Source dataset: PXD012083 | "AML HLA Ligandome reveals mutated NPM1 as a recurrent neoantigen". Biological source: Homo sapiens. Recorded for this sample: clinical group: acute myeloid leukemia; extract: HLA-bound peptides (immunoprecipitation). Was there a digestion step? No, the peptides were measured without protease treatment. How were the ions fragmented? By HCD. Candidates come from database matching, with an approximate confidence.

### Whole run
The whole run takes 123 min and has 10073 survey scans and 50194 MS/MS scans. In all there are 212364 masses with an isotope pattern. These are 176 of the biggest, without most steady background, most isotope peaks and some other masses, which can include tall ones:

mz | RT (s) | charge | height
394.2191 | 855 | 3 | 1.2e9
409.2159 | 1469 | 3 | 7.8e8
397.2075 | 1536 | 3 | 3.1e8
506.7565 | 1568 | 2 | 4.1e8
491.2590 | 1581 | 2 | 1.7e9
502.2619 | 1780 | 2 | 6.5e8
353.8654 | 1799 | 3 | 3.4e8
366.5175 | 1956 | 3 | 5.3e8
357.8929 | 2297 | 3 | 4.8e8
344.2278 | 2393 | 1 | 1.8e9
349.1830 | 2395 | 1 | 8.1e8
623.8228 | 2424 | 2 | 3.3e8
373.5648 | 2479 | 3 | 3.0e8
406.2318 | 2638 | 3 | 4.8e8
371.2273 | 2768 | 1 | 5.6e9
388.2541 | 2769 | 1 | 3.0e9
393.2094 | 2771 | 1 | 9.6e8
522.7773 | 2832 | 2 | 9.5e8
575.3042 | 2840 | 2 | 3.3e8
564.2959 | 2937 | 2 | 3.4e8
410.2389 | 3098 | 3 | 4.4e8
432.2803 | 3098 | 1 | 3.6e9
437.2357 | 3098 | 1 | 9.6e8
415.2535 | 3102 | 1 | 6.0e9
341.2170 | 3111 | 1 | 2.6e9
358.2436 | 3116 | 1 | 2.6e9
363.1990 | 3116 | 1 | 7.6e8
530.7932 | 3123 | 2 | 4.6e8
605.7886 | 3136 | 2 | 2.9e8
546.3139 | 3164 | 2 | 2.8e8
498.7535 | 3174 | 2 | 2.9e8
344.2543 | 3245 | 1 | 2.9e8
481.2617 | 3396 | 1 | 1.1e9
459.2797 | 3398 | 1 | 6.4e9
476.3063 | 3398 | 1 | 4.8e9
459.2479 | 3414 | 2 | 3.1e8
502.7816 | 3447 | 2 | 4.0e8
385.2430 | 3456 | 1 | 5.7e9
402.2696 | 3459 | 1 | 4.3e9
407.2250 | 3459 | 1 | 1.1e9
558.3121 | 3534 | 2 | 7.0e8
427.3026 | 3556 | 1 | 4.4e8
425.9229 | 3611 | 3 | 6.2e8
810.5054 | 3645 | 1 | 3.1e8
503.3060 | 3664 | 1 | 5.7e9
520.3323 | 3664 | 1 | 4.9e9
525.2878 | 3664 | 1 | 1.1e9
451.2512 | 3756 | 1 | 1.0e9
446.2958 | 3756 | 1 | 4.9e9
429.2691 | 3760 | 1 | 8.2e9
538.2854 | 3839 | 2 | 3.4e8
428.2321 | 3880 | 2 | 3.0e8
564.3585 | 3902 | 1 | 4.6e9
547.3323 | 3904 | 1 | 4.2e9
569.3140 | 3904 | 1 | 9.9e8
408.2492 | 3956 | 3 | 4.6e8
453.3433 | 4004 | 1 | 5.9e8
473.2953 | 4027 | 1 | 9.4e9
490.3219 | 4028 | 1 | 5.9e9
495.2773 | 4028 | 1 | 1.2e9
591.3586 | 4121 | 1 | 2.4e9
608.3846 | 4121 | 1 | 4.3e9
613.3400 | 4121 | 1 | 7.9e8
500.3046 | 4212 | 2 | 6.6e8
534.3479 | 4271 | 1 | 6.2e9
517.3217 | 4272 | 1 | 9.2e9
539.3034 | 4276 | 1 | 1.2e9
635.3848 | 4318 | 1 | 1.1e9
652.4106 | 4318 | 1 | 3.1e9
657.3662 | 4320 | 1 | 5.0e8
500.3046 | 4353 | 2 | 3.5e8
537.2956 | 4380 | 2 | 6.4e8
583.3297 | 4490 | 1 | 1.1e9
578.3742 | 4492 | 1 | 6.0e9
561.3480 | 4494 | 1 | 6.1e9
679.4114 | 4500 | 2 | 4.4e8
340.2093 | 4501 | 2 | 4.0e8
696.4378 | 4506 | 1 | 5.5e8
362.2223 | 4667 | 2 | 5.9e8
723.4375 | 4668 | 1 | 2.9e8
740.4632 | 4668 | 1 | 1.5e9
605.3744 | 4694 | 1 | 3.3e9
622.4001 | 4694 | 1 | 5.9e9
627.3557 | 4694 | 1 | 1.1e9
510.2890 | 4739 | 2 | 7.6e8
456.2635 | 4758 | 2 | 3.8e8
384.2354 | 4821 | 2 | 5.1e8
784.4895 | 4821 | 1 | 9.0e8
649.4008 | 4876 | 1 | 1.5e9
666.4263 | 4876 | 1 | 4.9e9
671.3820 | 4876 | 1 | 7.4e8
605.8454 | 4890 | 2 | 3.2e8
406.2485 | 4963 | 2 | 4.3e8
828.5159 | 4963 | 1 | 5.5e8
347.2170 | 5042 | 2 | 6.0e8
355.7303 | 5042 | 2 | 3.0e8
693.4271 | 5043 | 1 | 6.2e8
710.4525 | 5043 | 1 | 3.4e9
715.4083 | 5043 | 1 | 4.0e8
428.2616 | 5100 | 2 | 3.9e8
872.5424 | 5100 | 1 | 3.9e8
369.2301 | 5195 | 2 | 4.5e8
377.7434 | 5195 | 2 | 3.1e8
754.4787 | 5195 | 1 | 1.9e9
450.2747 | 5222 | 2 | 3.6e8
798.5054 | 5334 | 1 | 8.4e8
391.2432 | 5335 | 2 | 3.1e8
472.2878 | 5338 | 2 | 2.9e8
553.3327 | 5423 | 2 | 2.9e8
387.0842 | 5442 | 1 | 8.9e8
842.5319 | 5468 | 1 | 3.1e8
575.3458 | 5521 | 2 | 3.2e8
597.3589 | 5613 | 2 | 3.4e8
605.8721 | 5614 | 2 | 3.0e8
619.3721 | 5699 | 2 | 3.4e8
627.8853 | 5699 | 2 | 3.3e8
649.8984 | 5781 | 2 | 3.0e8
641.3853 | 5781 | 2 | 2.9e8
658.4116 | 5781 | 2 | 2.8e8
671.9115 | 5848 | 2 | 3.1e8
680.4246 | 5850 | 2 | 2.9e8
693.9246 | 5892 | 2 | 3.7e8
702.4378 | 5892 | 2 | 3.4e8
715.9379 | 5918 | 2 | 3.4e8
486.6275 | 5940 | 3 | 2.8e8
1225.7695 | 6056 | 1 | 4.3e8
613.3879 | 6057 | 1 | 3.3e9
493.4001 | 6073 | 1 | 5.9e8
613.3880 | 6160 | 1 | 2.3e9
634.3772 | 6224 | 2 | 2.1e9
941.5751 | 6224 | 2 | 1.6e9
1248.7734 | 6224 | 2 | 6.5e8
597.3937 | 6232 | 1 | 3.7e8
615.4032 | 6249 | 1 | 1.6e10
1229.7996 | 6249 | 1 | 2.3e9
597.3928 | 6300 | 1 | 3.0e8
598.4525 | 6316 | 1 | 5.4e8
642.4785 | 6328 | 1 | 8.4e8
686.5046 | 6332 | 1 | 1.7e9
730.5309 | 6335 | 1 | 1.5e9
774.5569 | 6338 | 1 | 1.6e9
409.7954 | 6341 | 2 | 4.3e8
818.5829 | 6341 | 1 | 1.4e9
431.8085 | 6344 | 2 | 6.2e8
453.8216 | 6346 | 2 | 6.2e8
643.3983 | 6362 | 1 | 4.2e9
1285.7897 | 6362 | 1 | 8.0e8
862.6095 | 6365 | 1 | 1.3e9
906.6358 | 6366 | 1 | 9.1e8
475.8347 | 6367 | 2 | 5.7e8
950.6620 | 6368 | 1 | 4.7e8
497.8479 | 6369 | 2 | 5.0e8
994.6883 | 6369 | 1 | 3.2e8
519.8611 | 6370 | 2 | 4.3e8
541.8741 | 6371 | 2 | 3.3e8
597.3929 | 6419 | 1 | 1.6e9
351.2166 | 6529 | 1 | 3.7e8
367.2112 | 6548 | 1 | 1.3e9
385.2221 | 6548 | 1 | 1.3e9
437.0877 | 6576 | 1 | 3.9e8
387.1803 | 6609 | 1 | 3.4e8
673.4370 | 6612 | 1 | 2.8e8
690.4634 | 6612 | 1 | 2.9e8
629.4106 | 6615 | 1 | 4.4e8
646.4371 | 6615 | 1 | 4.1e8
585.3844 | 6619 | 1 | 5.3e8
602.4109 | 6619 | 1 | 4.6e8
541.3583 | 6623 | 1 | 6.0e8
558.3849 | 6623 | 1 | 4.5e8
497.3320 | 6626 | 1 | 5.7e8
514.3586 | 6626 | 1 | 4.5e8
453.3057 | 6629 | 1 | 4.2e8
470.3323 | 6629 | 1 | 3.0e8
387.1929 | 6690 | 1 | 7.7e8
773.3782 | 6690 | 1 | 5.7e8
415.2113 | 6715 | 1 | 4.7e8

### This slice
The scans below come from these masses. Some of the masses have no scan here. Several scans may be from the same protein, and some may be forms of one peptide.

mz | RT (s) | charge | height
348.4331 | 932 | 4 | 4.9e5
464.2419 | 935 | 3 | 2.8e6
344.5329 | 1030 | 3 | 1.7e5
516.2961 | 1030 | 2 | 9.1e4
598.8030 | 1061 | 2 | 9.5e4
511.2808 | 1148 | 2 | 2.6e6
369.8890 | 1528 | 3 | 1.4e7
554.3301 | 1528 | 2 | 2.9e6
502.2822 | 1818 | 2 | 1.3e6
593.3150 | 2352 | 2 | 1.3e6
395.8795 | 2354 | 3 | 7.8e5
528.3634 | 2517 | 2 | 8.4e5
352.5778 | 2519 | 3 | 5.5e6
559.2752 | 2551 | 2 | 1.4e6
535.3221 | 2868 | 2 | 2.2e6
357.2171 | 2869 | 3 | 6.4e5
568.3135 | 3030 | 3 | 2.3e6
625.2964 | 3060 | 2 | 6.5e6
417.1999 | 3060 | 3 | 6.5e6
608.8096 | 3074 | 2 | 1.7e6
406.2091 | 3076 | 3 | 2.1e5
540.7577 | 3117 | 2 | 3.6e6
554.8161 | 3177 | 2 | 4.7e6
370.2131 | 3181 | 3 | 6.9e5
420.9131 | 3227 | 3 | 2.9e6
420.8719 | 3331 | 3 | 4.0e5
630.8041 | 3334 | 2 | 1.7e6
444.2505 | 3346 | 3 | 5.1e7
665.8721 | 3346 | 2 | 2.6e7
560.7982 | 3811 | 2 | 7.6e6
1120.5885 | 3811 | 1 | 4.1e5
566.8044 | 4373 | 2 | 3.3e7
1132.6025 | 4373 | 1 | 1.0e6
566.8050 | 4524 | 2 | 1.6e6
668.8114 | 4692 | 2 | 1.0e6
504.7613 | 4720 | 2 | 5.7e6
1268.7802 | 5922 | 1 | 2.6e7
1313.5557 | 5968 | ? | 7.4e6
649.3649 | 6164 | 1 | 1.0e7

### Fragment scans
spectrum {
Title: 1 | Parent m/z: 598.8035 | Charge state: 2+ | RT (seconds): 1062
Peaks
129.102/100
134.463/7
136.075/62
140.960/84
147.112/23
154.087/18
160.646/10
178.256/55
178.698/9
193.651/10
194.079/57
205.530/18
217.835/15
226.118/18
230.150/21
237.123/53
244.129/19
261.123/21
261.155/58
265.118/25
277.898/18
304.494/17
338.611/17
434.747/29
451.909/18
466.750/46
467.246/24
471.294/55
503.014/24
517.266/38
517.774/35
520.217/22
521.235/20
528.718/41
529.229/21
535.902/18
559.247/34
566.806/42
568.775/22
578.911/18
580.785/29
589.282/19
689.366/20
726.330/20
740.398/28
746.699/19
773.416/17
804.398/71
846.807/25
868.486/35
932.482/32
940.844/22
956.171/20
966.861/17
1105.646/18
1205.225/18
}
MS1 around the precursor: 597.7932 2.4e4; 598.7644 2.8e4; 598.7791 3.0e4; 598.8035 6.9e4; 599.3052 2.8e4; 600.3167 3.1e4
Best match: YTKDAM[Oxidation]PINK, confident, 99%
Annotated peaks: 129.102 (y1-H2O), 136.075 (imm Y), 147.112 (y1), 237.123 (a2), 244.129 (y2-NH3), 261.155 (y2), 265.118 (b2), 434.747 (y8-CH4SO(2+)), 466.750 (y8(2+)), 471.294 (y4), 517.266 (y9(2+)), 566.806 (p-CH4SO(2+)), 689.366 (y6), 740.398 (y7-CH4SO), 804.398 (y7), 868.486 (y8-CH4SO), 932.482 (y8)

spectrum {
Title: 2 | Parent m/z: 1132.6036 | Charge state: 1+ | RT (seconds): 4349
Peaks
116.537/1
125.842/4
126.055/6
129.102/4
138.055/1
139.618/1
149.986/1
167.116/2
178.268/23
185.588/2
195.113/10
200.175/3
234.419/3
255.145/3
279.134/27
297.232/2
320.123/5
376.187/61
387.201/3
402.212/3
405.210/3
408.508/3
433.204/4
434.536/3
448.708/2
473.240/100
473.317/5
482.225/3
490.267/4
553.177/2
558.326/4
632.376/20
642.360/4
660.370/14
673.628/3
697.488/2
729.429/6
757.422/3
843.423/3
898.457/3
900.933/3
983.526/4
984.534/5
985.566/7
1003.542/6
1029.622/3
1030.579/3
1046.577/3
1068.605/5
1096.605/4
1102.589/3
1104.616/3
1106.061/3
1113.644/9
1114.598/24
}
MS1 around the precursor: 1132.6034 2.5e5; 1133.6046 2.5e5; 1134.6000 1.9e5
Best match: KVFDGIPPPY, probable, 90%
Annotated peaks: 167.116 (int PP-CO), 195.113 (int PP), 200.175 (a2), 279.134 (y2), 320.123 (int FDG), 376.187 (y3), 473.240 (y4), 490.267 (b4), 632.376 (a6), 642.360 (b6-H2O), 660.370 (b6), 729.429 (a7), 757.422 (b7), 1114.598 (p-H2O)

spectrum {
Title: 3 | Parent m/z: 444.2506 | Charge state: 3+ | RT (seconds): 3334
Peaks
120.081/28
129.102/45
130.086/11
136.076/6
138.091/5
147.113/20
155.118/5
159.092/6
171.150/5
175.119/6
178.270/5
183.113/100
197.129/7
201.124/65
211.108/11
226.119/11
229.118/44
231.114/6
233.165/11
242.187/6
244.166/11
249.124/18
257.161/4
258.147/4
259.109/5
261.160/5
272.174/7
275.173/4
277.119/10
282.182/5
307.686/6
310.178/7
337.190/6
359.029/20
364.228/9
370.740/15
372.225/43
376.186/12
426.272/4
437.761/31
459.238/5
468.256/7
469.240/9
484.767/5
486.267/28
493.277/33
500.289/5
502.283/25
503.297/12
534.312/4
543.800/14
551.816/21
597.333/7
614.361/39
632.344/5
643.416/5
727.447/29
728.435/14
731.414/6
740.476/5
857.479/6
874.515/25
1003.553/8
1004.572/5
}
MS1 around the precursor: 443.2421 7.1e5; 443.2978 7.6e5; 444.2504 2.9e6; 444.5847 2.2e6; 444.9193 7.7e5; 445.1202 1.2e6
Best match: EVVEFLKNPQK, confident, 99%
Annotated peaks: 120.081 (imm F), 129.102 (y1-H2O), 130.086 (y1-NH3), 138.091 (y2(2+)), 147.113 (y1), 201.124 (a2), 211.108 (b2-H2O), 226.119 (int PQ), 229.118 (b2), 233.165 (int FL-CO), 242.187 (int LK), 249.124 (int EF-CO), 257.161 (y2-H2O), 258.147 (y2-NH3), 259.109 (int EF-H2O), 261.160 (int FL), 275.173 (y2), 277.119 (int EF), 307.686 (y5(2+)), 310.178 (b3-H2O), 364.228 (y6(2+)), 372.225 (y3), 376.186 (int VEF), 437.761 (y7(2+)), 468.256 (y4-H2O), 469.240 (y4-NH3), 486.267 (y4), 493.277 (y8-H2O(2+)), 502.283 (y8(2+)), 503.297 (int FLKN), 551.816 (y9(2+)), 597.333 (y5-NH3), 614.361 (y5), 727.447 (y6), 874.515 (y7), 1003.553 (y8)

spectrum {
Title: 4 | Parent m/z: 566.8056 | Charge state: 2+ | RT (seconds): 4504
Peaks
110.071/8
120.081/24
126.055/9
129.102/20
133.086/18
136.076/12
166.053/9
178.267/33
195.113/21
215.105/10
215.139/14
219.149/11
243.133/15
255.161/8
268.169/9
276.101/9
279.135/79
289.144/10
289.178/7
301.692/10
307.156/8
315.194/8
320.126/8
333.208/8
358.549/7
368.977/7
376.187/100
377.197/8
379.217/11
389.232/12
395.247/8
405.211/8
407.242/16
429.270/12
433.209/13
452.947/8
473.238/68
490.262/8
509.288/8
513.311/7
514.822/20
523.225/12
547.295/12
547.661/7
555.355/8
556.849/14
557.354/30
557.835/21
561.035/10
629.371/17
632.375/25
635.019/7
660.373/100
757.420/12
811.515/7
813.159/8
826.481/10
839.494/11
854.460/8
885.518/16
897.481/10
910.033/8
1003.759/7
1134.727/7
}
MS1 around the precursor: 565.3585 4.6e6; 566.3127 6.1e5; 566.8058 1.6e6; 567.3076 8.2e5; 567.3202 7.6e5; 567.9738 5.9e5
Same neutral mass as scan 2, at another charge, but 3 min later. Recurring here: that scan's b4, b6, b7, y2, y3 and y4.
Best match: KVFDGIPPPY, confident, 99%
Annotated peaks: 120.081 (imm F), 136.076 (imm Y), 195.113 (int PP), 279.135 (y2), 320.126 (int FDG), 376.187 (y3), 379.217 (b7(2+)), 433.209 (int FDGI), 473.238 (y4), 490.262 (b4), 547.295 (b5), 632.375 (a6), 660.373 (b6), 757.420 (b7)

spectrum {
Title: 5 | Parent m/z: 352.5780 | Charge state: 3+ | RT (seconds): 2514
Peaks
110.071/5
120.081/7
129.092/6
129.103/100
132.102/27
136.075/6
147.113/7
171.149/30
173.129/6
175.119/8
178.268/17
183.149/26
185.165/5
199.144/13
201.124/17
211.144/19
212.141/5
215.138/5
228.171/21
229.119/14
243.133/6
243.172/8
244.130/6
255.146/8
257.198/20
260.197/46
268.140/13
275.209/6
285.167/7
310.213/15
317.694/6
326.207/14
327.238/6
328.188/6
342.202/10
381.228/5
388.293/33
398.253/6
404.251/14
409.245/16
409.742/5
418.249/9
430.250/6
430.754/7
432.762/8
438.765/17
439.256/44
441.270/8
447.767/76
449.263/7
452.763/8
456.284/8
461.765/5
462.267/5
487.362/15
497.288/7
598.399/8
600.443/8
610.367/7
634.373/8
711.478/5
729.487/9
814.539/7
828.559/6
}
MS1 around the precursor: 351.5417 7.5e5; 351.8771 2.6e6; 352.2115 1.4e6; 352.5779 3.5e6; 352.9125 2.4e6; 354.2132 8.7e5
Best match: KVVEIVKKL, confident, 99%
Annotated peaks: 132.102 (y1), 211.144 (b2-NH3), 228.171 (b2), 243.172 (y2-NH3), 260.197 (y2), 310.213 (b3-NH3), 326.207 (b6-NH3(2+)), 327.238 (b3), 328.188 (int VVE), 342.202 (int VEI), 388.293 (y3), 439.256 (b4-NH3), 441.270 (int VVEI), 456.284 (b4), 487.362 (y4), 600.443 (y5), 711.478 (y6-H2O), 729.487 (y6), 828.559 (y7)

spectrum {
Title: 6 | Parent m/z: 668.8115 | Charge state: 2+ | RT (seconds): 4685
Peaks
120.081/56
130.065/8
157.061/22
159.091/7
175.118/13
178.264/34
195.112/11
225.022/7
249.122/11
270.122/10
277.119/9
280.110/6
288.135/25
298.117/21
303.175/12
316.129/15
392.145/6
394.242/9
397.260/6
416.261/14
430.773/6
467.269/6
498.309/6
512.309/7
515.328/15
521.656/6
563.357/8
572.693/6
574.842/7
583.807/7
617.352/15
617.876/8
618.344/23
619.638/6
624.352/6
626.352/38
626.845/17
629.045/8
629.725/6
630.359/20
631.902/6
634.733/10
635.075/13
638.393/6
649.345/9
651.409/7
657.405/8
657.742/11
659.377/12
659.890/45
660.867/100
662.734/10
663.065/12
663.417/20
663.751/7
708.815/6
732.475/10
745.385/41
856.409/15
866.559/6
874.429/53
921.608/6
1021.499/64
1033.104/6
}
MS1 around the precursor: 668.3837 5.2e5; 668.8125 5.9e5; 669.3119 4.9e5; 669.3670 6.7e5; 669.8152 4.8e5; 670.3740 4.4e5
Best match: EWFEDDVIQR, confident, 99%
Annotated peaks: 120.081 (imm F), 159.091 (imm W), 175.118 (y1), 288.135 (a2), 298.117 (b2-H2O), 303.175 (y2), 316.129 (b2), 392.145 (int FED), 416.261 (y3), 498.309 (y4-NH3), 515.328 (y4), 630.359 (y5), 745.385 (y6), 856.409 (y7-H2O), 874.429 (y7), 1021.499 (y8)

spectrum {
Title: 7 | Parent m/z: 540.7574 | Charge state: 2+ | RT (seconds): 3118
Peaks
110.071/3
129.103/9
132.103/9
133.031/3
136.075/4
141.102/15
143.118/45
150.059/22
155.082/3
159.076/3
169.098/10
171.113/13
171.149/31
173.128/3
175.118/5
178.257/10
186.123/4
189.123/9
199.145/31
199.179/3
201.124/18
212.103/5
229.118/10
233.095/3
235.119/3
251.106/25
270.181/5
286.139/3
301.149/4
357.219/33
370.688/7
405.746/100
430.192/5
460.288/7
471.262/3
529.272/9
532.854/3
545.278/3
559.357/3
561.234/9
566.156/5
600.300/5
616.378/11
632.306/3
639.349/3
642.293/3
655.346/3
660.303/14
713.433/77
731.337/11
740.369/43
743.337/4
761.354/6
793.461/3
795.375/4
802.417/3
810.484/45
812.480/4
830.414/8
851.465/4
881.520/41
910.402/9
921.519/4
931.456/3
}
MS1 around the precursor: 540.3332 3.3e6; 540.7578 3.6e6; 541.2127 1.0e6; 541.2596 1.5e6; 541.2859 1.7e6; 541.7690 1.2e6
Best match: AVDGKEMVTM, confident, 99%
Annotated peaks: 143.118 (a2), 150.059 (y1), 171.113 (b2), 233.095 (y2-H2O), 251.106 (y2), 286.139 (b3), 600.300 (b6), 731.337 (b7), 795.375 (y7), 802.417 (a8), 830.414 (b8), 910.402 (y8), 931.456 (b9)
Likely also present: VVAPPGVVVSR (2+), giving 175.118 (y1), 199.145 (b2), 270.181 (b3), 460.288 (y4), 559.357 (y5), 616.378 (y6), 713.433 (y7), 810.484 (y8), 881.520 (y9)

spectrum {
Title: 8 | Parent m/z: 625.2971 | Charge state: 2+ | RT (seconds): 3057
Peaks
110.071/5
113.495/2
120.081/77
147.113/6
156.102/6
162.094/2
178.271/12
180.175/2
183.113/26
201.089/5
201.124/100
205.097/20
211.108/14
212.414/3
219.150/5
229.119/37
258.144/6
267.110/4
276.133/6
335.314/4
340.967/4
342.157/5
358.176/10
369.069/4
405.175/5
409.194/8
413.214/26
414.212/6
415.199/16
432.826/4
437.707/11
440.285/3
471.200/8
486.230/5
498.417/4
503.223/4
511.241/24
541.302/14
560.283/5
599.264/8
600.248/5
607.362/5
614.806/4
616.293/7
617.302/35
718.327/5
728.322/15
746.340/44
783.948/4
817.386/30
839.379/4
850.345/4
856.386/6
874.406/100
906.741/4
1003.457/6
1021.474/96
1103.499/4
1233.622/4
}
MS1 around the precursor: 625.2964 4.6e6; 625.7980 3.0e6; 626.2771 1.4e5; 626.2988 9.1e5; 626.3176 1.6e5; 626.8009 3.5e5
Best match: EVFGAEGFHEK, confident, 99%
Annotated peaks: 110.071 (imm H), 120.081 (imm F), 147.113 (y1), 201.089 (int AE), 201.124 (a2), 205.097 (int FG), 211.108 (b2-H2O), 229.119 (b2), 258.144 (y2-H2O), 267.110 (int HE), 276.133 (int FGA), 342.157 (int GFH), 358.176 (b3-H2O), 405.175 (int FGAE), 409.194 (y7(2+)), 413.214 (y3), 415.199 (b4-H2O), 437.707 (y8(2+)), 471.200 (int EGFH), 486.230 (b5-H2O), 511.241 (y9(2+)), 560.283 (y4), 616.293 (p-H2O(2+)), 617.302 (y5), 746.340 (y6), 817.386 (y7), 874.406 (y8), 1003.457 (y9-H2O), 1021.474 (y9)

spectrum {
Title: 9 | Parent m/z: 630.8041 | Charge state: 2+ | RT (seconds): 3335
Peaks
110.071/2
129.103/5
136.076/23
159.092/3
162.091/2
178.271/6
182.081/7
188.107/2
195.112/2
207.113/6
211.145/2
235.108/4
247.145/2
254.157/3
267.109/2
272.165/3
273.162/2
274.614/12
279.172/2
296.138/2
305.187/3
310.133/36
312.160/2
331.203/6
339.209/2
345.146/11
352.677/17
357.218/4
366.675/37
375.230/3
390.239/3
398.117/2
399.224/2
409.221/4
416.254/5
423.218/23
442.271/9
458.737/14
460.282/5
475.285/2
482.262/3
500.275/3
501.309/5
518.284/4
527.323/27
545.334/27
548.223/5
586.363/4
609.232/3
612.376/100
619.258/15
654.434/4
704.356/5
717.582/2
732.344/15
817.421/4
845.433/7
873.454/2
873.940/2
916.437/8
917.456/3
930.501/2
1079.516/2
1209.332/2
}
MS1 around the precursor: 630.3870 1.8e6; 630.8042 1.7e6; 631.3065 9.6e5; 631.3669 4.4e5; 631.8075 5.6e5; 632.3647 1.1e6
Best match: HESGHAIIAYY, confident, 99%
Annotated peaks: 110.071 (imm H), 136.076 (imm Y), 182.081 (y1), 267.109 (b2), 274.614 (b5(2+)), 310.133 (b6(2+)), 345.146 (y2), 366.675 (b7(2+)), 423.218 (b8(2+)), 458.737 (b9(2+)), 548.223 (b5), 619.258 (b6), 732.344 (b7), 845.433 (b8)

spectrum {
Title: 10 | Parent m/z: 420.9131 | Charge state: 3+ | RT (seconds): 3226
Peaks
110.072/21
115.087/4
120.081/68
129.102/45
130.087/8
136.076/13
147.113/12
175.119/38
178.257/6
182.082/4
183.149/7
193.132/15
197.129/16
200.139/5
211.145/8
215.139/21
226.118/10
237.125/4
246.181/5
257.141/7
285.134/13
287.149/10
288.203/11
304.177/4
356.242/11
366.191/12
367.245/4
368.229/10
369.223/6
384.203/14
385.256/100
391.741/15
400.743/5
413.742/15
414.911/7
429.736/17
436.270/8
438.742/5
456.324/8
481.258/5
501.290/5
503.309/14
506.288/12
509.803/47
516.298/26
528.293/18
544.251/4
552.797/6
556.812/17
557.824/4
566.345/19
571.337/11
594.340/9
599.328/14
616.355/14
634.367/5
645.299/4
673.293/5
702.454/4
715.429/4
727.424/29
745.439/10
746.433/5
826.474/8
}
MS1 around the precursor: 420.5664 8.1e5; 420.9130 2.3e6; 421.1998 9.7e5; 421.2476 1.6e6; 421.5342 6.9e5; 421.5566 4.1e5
Best match: ELFRAKMPLR, confident, 99%
Annotated peaks: 120.081 (imm F), 175.119 (y1), 183.149 (int PL-CO), 193.132 (y3(2+)), 200.139 (int AK), 211.145 (int PL), 215.139 (a2), 288.203 (y2), 304.177 (int FR), 356.242 (int RAK), 367.245 (y3-H2O), 368.229 (y3-NH3), 385.256 (y3), 414.911 (p-H2O(3+)), 429.736 (b7-H2O(2+)), 436.270 (y7(2+)), 438.742 (b7(2+)), 501.290 (y8-NH3(2+)), 503.309 (int FRAK), 509.803 (y8(2+)), 516.298 (y4), 528.293 (b4-H2O), 566.345 (y9(2+)), 599.328 (b5-H2O), 715.429 (y6), 727.424 (b6-H2O), 745.439 (b6)

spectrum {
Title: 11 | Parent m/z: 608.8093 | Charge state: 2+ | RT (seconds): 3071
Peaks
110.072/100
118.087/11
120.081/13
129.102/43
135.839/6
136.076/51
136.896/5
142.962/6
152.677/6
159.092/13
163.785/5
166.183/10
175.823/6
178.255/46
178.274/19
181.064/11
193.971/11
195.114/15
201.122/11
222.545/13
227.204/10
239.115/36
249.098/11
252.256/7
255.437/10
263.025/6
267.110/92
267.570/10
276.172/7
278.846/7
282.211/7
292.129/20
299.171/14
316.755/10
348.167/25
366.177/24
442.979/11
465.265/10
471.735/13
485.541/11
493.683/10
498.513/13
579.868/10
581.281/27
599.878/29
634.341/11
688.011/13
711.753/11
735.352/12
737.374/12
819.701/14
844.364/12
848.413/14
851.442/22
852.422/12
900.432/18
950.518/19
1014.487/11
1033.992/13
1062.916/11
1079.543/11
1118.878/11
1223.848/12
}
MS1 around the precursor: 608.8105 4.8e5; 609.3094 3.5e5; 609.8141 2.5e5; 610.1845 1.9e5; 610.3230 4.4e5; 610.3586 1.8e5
Best match: HEVGWKYQAV, confident, 99%
Annotated peaks: 110.072 (imm H), 118.087 (y1), 136.076 (imm Y), 159.092 (imm W), 239.115 (a2), 249.098 (b2-H2O), 267.110 (b2), 292.129 (int YQ), 299.171 (y3-H2O), 348.167 (b3-H2O), 366.177 (b3), 737.374 (b6), 851.442 (y7), 900.432 (b7), 950.518 (y8), 1079.543 (y9)

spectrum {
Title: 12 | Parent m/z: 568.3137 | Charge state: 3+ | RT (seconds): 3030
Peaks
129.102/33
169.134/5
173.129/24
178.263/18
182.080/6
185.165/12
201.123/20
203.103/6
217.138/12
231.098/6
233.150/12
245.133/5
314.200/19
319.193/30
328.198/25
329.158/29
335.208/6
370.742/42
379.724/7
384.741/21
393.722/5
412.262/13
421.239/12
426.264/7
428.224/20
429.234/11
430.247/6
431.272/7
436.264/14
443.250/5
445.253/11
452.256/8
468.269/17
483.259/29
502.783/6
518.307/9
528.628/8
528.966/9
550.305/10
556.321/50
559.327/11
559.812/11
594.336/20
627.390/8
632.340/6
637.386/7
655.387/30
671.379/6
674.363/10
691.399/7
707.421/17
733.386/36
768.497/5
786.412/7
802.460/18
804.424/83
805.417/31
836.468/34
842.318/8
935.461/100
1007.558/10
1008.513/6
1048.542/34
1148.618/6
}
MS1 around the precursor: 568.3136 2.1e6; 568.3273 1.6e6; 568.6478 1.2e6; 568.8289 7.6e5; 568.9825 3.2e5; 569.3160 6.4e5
Best match: RGDVKVIMATNRIET, confident, 99%
Annotated peaks: 217.138 (int IM-CO), 231.098 (y2-H2O), 245.133 (int IM), 319.193 (b6-H2O(2+)), 328.198 (b6(2+)), 329.158 (b3), 384.741 (b7(2+)), 428.224 (b4), 556.321 (b5), 627.390 (a6), 632.340 (y5), 637.386 (b6-H2O), 655.387 (b6), 671.379 (b12(2+)), 733.386 (y6), 786.412 (y7-H2O), 804.424 (y7), 935.461 (y8), 1048.542 (y9)

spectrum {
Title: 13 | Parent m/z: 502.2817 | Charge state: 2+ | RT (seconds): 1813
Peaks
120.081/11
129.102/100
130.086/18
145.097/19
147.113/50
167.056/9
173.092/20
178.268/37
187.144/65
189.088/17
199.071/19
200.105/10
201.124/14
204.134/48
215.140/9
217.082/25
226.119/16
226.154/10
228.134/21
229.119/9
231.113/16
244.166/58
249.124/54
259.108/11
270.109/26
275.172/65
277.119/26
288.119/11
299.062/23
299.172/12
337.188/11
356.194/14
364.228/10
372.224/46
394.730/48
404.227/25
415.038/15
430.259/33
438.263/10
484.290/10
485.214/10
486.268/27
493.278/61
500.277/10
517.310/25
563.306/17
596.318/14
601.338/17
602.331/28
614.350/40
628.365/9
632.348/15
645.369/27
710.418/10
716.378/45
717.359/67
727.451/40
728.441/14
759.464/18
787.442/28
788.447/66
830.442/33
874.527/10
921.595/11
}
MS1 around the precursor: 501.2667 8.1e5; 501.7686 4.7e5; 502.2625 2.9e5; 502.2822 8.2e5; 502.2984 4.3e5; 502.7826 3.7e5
Relative to scan 3, the neutral mass is about 327.18 Da lighter. Shared peaks include scan 3's y1, y2, y3, y4, y6, y6(2+) and y7.
Best match: EFLKNPQK, confident, 99%
Annotated peaks: 120.081 (imm F), 129.102 (y1-H2O), 130.086 (y1-NH3), 147.113 (y1), 249.124 (a2), 259.108 (b2-H2O), 275.172 (y2), 277.119 (b2), 299.172 (y5-NH3(2+)), 356.194 (b6-H2O(2+)), 364.228 (y6(2+)), 372.224 (y3), 486.268 (y4), 493.278 (p-H2O(2+)), 632.348 (b5), 710.418 (y6-NH3), 727.451 (y6), 874.527 (y7)

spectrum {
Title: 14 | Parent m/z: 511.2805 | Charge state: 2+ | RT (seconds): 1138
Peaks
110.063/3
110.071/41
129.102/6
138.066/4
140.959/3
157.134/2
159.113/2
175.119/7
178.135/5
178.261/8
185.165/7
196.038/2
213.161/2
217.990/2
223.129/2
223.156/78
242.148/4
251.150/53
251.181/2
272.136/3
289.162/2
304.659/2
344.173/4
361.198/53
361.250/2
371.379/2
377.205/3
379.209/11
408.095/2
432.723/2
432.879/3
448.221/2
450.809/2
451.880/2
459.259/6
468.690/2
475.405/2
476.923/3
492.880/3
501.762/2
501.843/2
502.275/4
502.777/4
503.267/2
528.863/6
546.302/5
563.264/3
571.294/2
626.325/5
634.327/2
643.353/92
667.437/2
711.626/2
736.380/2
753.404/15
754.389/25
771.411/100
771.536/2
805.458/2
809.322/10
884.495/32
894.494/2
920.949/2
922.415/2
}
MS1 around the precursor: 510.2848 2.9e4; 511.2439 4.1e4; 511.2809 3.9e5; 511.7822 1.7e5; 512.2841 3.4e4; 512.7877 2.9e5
Best match: HIQPGTVNR, confident, 99%
Annotated peaks: 110.071 (imm H), 175.119 (y1), 223.156 (a2), 242.148 (int IQ), 251.150 (b2), 272.136 (y2-NH3), 289.162 (y2), 361.198 (b3-H2O), 377.205 (y7-H2O(2+)), 379.209 (b3), 502.275 (p-H2O(2+)), 502.777 (p-H2O(2+) 13C), 546.302 (y5), 626.325 (y6-NH3), 634.327 (b6), 643.353 (y6), 753.404 (y7-H2O), 754.389 (y7-NH3), 771.411 (y7), 884.495 (y8)

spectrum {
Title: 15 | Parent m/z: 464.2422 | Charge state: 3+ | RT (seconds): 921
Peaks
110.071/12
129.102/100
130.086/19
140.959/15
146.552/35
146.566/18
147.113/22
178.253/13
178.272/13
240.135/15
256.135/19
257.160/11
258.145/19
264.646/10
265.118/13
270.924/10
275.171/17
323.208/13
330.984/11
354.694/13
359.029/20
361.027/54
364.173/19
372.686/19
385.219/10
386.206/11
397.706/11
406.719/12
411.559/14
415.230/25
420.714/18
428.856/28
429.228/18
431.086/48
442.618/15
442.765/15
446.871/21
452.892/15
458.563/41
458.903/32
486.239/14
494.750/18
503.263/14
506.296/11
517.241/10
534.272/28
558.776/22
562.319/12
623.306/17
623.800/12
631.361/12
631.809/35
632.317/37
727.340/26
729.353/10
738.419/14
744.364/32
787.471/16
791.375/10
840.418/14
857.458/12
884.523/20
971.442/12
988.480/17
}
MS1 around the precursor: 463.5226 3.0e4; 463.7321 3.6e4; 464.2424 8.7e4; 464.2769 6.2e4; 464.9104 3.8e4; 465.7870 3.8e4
Best match: KQRDSEIMQQK, confident, 99%
Annotated peaks: 129.102 (y1-H2O), 130.086 (y1-NH3), 147.113 (y1), 240.135 (b2-NH3), 256.135 (b4-NH3(2+)), 257.160 (b2), 258.145 (y2-NH3), 264.646 (b4(2+)), 275.171 (y2), 364.173 (b6-NH3(2+)), 372.686 (b6(2+)), 385.219 (y3-H2O), 386.206 (y3-NH3), 420.714 (b7-NH3(2+)), 429.228 (b7(2+)), 458.563 (p-NH3(3+)), 486.239 (b8-NH3(2+)), 494.750 (b8(2+)), 517.241 (y4-NH3), 534.272 (y4), 558.776 (b9(2+)), 623.306 (y10-NH3(2+)), 631.809 (y10(2+)), 727.340 (b6-NH3), 744.364 (b6), 840.418 (b7-NH3), 857.458 (b7), 988.480 (b8)

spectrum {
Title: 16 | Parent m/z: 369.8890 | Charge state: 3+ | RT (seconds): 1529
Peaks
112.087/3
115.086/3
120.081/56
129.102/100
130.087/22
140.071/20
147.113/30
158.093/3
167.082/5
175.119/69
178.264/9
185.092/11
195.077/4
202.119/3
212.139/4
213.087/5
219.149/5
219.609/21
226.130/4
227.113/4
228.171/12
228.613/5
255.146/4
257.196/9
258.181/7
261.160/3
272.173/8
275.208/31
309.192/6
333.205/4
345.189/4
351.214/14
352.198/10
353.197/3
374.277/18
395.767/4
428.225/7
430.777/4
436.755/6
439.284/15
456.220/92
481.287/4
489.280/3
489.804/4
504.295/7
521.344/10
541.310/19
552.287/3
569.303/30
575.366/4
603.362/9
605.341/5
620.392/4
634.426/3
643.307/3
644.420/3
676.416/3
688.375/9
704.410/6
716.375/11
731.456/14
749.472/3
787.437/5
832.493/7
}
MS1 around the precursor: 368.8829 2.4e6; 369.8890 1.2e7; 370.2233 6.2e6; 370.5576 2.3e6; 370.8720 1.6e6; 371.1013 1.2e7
Best match: ETSRLFVKK, confident, 99%
Annotated peaks: 112.087 (imm R-NH3), 120.081 (imm F), 129.102 (y1-H2O), 130.087 (y1-NH3), 147.113 (y1), 213.087 (b2-H2O), 228.171 (int VK), 228.613 (b4-H2O(2+)), 257.196 (y2-H2O), 258.181 (y2-NH3), 261.160 (int LF), 275.208 (y2), 345.189 (int TSR), 374.277 (y3), 395.767 (y6(2+)), 430.777 (y7-NH3(2+)), 439.284 (y7(2+)), 456.220 (b4-H2O), 489.804 (y8(2+)), 504.295 (int SRLF), 521.344 (y4), 569.303 (b5-H2O), 634.426 (y5), 716.375 (b6-H2O)

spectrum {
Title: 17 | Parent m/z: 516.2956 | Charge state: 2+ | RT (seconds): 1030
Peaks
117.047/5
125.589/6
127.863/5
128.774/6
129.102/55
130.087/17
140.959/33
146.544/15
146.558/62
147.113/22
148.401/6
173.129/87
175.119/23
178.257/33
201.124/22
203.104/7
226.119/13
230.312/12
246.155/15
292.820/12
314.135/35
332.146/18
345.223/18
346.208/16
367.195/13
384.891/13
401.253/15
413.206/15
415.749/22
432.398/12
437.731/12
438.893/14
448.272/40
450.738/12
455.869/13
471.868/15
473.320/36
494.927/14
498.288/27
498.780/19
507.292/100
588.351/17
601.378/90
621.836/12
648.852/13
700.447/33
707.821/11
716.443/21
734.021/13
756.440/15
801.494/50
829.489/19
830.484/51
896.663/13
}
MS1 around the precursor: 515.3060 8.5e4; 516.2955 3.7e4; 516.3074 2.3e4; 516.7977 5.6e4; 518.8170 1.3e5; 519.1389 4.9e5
Best match: ETTVQKVAR, confident, 99%
Annotated peaks: 175.119 (y1), 203.104 (a2), 246.155 (y2), 314.135 (b3-H2O), 332.146 (b3), 345.223 (y3), 401.253 (y7(2+)), 413.206 (b4-H2O), 473.320 (y4), 507.292 (p-H2O(2+)), 601.378 (y5), 700.447 (y6), 801.494 (y7)

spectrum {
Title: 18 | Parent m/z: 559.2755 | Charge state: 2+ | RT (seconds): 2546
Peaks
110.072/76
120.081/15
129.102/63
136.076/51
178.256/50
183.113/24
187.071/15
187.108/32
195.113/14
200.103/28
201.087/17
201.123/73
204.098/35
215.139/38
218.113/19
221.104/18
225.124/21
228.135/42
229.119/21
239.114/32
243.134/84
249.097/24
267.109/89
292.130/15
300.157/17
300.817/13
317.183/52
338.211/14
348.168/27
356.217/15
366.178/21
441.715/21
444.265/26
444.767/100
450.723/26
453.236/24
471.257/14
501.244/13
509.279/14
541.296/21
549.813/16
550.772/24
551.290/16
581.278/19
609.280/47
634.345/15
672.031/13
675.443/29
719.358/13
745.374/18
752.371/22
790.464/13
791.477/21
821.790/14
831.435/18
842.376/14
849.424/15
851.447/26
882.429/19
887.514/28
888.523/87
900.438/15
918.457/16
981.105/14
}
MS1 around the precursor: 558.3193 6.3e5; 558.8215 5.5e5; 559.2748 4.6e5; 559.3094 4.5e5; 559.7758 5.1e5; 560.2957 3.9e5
Against scan 11, the neutral mass is about 99.07 Da lighter. The peaks in common include scan 11's b2, b3 and b7. Moved by the same mass: that scan's y7 to 752.371 (y6 here), y8 to 851.447 (y7 here).
Best match: HEVGWKYQA, probable, 95%
Annotated peaks: 110.072 (imm H), 136.076 (imm Y), 200.103 (y2-H2O), 201.087 (y2-NH3), 218.113 (y2), 239.114 (a2), 249.097 (b2-H2O), 267.109 (b2), 348.168 (b3-H2O), 366.178 (b3), 441.715 (b7-H2O(2+)), 450.723 (b7(2+)), 509.279 (y4), 550.772 (p-NH3(2+)), 609.280 (b5), 719.358 (b6-H2O), 752.371 (y6), 851.447 (y7), 882.429 (b7-H2O), 900.438 (b7)

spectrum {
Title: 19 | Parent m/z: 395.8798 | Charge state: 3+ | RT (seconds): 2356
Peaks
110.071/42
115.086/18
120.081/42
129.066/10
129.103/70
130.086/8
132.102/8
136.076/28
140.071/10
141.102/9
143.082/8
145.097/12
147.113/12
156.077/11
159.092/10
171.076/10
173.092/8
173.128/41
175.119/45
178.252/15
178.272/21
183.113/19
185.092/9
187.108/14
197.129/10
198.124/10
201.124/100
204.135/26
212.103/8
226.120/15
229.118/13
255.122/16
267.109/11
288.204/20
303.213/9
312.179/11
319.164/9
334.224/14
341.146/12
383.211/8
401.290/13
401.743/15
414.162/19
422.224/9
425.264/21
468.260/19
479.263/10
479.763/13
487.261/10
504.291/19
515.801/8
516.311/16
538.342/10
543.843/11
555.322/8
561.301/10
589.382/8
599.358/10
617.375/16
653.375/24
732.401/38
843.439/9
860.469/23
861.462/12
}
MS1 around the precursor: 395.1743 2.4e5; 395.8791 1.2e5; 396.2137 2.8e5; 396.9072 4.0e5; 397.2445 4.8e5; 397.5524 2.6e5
Best match: DLPQDISNKR, confident, 99%
Annotated peaks: 175.119 (y1), 201.124 (a2), 229.118 (b2), 303.213 (y2), 341.146 (int PQD), 422.224 (y7-NH3(2+)), 479.263 (y8(2+)), 487.261 (y4-NH3), 504.291 (y4), 599.358 (y5-H2O), 617.375 (y5), 732.401 (y6), 843.439 (y7-NH3), 860.469 (y7)

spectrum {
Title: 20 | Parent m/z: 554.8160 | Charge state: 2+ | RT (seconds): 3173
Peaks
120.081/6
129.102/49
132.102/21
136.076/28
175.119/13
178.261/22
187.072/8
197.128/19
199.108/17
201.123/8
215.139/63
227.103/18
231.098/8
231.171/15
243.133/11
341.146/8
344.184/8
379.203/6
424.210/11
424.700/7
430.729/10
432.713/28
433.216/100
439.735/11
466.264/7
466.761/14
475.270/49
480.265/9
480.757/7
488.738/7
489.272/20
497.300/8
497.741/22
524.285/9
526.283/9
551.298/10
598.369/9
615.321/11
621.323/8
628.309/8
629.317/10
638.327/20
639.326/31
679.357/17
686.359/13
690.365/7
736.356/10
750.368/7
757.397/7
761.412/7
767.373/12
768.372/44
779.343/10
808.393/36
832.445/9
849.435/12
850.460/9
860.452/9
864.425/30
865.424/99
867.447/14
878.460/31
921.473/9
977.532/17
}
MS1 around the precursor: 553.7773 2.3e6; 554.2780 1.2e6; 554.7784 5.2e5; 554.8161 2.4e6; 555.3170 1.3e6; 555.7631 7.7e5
Best match: KIDKYTEVL, probable, 90%
Annotated peaks: 132.102 (y1), 136.076 (imm Y), 231.171 (y2), 430.729 (b7-H2O(2+)), 439.735 (b7(2+)), 480.265 (b8-H2O(2+)), 480.757 (b8-NH3(2+)), 489.272 (b8(2+)), 849.435 (y7-H2O), 860.452 (b7-H2O), 867.447 (y7), 878.460 (b7), 977.532 (b8)

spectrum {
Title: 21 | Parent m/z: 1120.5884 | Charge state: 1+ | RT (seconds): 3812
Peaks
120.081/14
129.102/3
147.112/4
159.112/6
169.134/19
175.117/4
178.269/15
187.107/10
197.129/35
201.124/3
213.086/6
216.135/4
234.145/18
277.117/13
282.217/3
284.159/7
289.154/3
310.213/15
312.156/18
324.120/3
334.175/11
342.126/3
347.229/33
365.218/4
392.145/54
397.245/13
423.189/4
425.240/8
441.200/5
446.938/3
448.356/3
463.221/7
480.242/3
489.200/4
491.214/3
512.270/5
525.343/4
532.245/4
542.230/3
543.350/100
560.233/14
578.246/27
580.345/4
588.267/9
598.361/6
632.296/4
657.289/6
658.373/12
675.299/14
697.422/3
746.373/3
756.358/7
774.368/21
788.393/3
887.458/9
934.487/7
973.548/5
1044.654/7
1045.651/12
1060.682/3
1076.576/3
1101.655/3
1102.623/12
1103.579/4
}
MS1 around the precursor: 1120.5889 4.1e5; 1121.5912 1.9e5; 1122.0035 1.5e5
Best match: SVFEDPVISK, confident, 99%
Annotated peaks: 120.081 (imm F), 129.102 (y1-H2O), 147.112 (y1), 159.112 (a2), 169.134 (int PV-CO), 187.107 (b2), 197.129 (int PV), 201.124 (int IS), 213.086 (int DP), 216.135 (y2-H2O), 234.145 (y2), 277.117 (int FE), 310.213 (int PVI), 312.156 (int DPV), 334.175 (b3), 347.229 (y3), 392.145 (int FED), 397.245 (int PVIS), 425.240 (int DPVI), 441.200 (int EDPV), 463.221 (b4), 489.200 (int FEDP), 491.214 (int VFED), 525.343 (y5-H2O), 543.350 (y5), 560.233 (b5-H2O), 578.246 (b5), 657.289 (b6-H2O), 658.373 (y6), 675.299 (b6), 746.373 (a7), 756.358 (b7-H2O), 774.368 (b7), 887.458 (b8), 934.487 (y8)

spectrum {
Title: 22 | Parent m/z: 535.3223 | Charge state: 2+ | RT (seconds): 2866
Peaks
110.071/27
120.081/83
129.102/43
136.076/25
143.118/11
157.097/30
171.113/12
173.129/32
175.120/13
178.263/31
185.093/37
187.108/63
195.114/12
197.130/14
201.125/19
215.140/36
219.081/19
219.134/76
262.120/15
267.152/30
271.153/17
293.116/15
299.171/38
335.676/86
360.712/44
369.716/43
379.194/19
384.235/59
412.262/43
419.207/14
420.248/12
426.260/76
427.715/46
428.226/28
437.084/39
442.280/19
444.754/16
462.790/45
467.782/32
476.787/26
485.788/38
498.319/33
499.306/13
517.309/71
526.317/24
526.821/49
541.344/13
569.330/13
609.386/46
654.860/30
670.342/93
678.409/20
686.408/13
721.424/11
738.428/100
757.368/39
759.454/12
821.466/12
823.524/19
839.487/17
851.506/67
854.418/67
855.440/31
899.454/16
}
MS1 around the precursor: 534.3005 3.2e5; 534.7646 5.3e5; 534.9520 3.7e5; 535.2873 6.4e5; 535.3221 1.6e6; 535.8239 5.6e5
Best match: NRIPKEITV, confident, 98%
Annotated peaks: 201.125 (y2-H2O), 219.134 (y2), 271.153 (b2), 360.712 (b6-H2O(2+)), 369.716 (b6(2+)), 384.235 (b3), 426.260 (b7(2+)), 467.782 (b8-H2O(2+)), 476.787 (b8(2+)), 526.317 (p-H2O(2+)), 569.330 (int PKEIT), 609.386 (b5), 686.408 (y6), 738.428 (b6), 851.506 (b7)

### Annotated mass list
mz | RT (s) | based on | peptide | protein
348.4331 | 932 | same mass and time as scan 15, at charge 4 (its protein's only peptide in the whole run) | KQRDSEIMQQK | SERF2 (rests on one peptide)
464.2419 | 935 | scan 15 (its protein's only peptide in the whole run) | KQRDSEIMQQK | SERF2 (rests on one peptide)
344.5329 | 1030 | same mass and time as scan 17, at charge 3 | ETTVQKVAR | SART1
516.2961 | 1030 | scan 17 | ETTVQKVAR | SART1
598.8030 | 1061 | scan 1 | YTKDAM[Oxidation]PINK | YME1L1
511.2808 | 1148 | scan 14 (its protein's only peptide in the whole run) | HIQPGTVNR | GATAD2B (rests on one peptide)
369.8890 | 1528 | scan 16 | ETSRLFVKK | YEATS2
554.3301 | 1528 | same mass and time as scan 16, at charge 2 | ETSRLFVKK | YEATS2
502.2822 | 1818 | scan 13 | EFLKNPQK | YME1L1
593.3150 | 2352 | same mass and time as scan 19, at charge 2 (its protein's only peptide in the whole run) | DLPQDISNKR | GPATCH2 (rests on one peptide)
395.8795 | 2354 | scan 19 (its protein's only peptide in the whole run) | DLPQDISNKR | GPATCH2 (rests on one peptide)
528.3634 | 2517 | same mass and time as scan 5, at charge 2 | KVVEIVKKL | SART1
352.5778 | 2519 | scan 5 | KVVEIVKKL | SART1
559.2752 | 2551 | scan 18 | HEVGWKYQA | RPL13A
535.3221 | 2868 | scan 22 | NRIPKEITV | YEATS2
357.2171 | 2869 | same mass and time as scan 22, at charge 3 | NRIPKEITV | YEATS2
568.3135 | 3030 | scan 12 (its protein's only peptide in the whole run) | RGDVKVIMATNRIET | PSMC1 (rests on one peptide)
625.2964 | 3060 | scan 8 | EVFGAEGFHEK | LPXN
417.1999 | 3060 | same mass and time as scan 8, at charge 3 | EVFGAEGFHEK | LPXN
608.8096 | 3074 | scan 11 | HEVGWKYQAV | RPL13A
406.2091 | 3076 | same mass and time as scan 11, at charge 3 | HEVGWKYQAV | RPL13A
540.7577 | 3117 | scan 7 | AVDGKEMVTM | YME1L1
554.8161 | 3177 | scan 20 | KIDKYTEVL | RPL13A
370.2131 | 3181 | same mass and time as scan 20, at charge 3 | KIDKYTEVL | RPL13A
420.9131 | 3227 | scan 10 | ELFRAKMPLR | DEPDC1B
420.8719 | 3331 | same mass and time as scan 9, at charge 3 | HESGHAIIAYY | YME1L1
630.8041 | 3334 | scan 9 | HESGHAIIAYY | YME1L1
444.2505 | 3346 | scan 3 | EVVEFLKNPQK | YME1L1
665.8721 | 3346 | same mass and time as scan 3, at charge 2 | EVVEFLKNPQK | YME1L1
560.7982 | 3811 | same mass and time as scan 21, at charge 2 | SVFEDPVISK | MRPS7
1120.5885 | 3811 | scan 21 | SVFEDPVISK | MRPS7
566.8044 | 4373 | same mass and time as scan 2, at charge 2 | KVFDGIPPPY | RPL13A (or a close relative)
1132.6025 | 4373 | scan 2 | KVFDGIPPPY | RPL13A (or a close relative)
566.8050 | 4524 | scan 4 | KVFDGIPPPY | RPL13A (or a close relative)
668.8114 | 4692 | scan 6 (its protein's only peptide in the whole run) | EWFEDDVIQR | PET100 (rests on one peptide)
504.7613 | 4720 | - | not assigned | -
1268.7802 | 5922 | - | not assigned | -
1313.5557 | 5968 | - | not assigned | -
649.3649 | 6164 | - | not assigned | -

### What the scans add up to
- Scans 1, 3, 7, 9 and 13: 5 peptides of ATP-dependent zinc metalloprotease YME1L1 (YME1L1, Q96TA2). These scans cover residues 353-363, 558-567 and 599-618 of its 773 residues.
- Scans 2, 4, 11, 18 and 20: 4 peptides of Large ribosomal subunit protein uL13 (RPL13A, P40429). These scans cover residues 103-112, 143-152 and 188-196 of its 203 residues. 1 of the peptides could also come from a close relative.
- Scans 5 and 17: 2 peptides of U4/U6.U5 tri-snRNP-associated protein 1 (SART1, O43290). These scans cover residues 524-532 and 652-660 of its 800 residues.
- Scans 16 and 22: 2 peptides of YEATS domain-containing protein 2 (YEATS2, Q9ULM3). These scans cover residues 200-208 and 1386-1394 of its 1422 residues.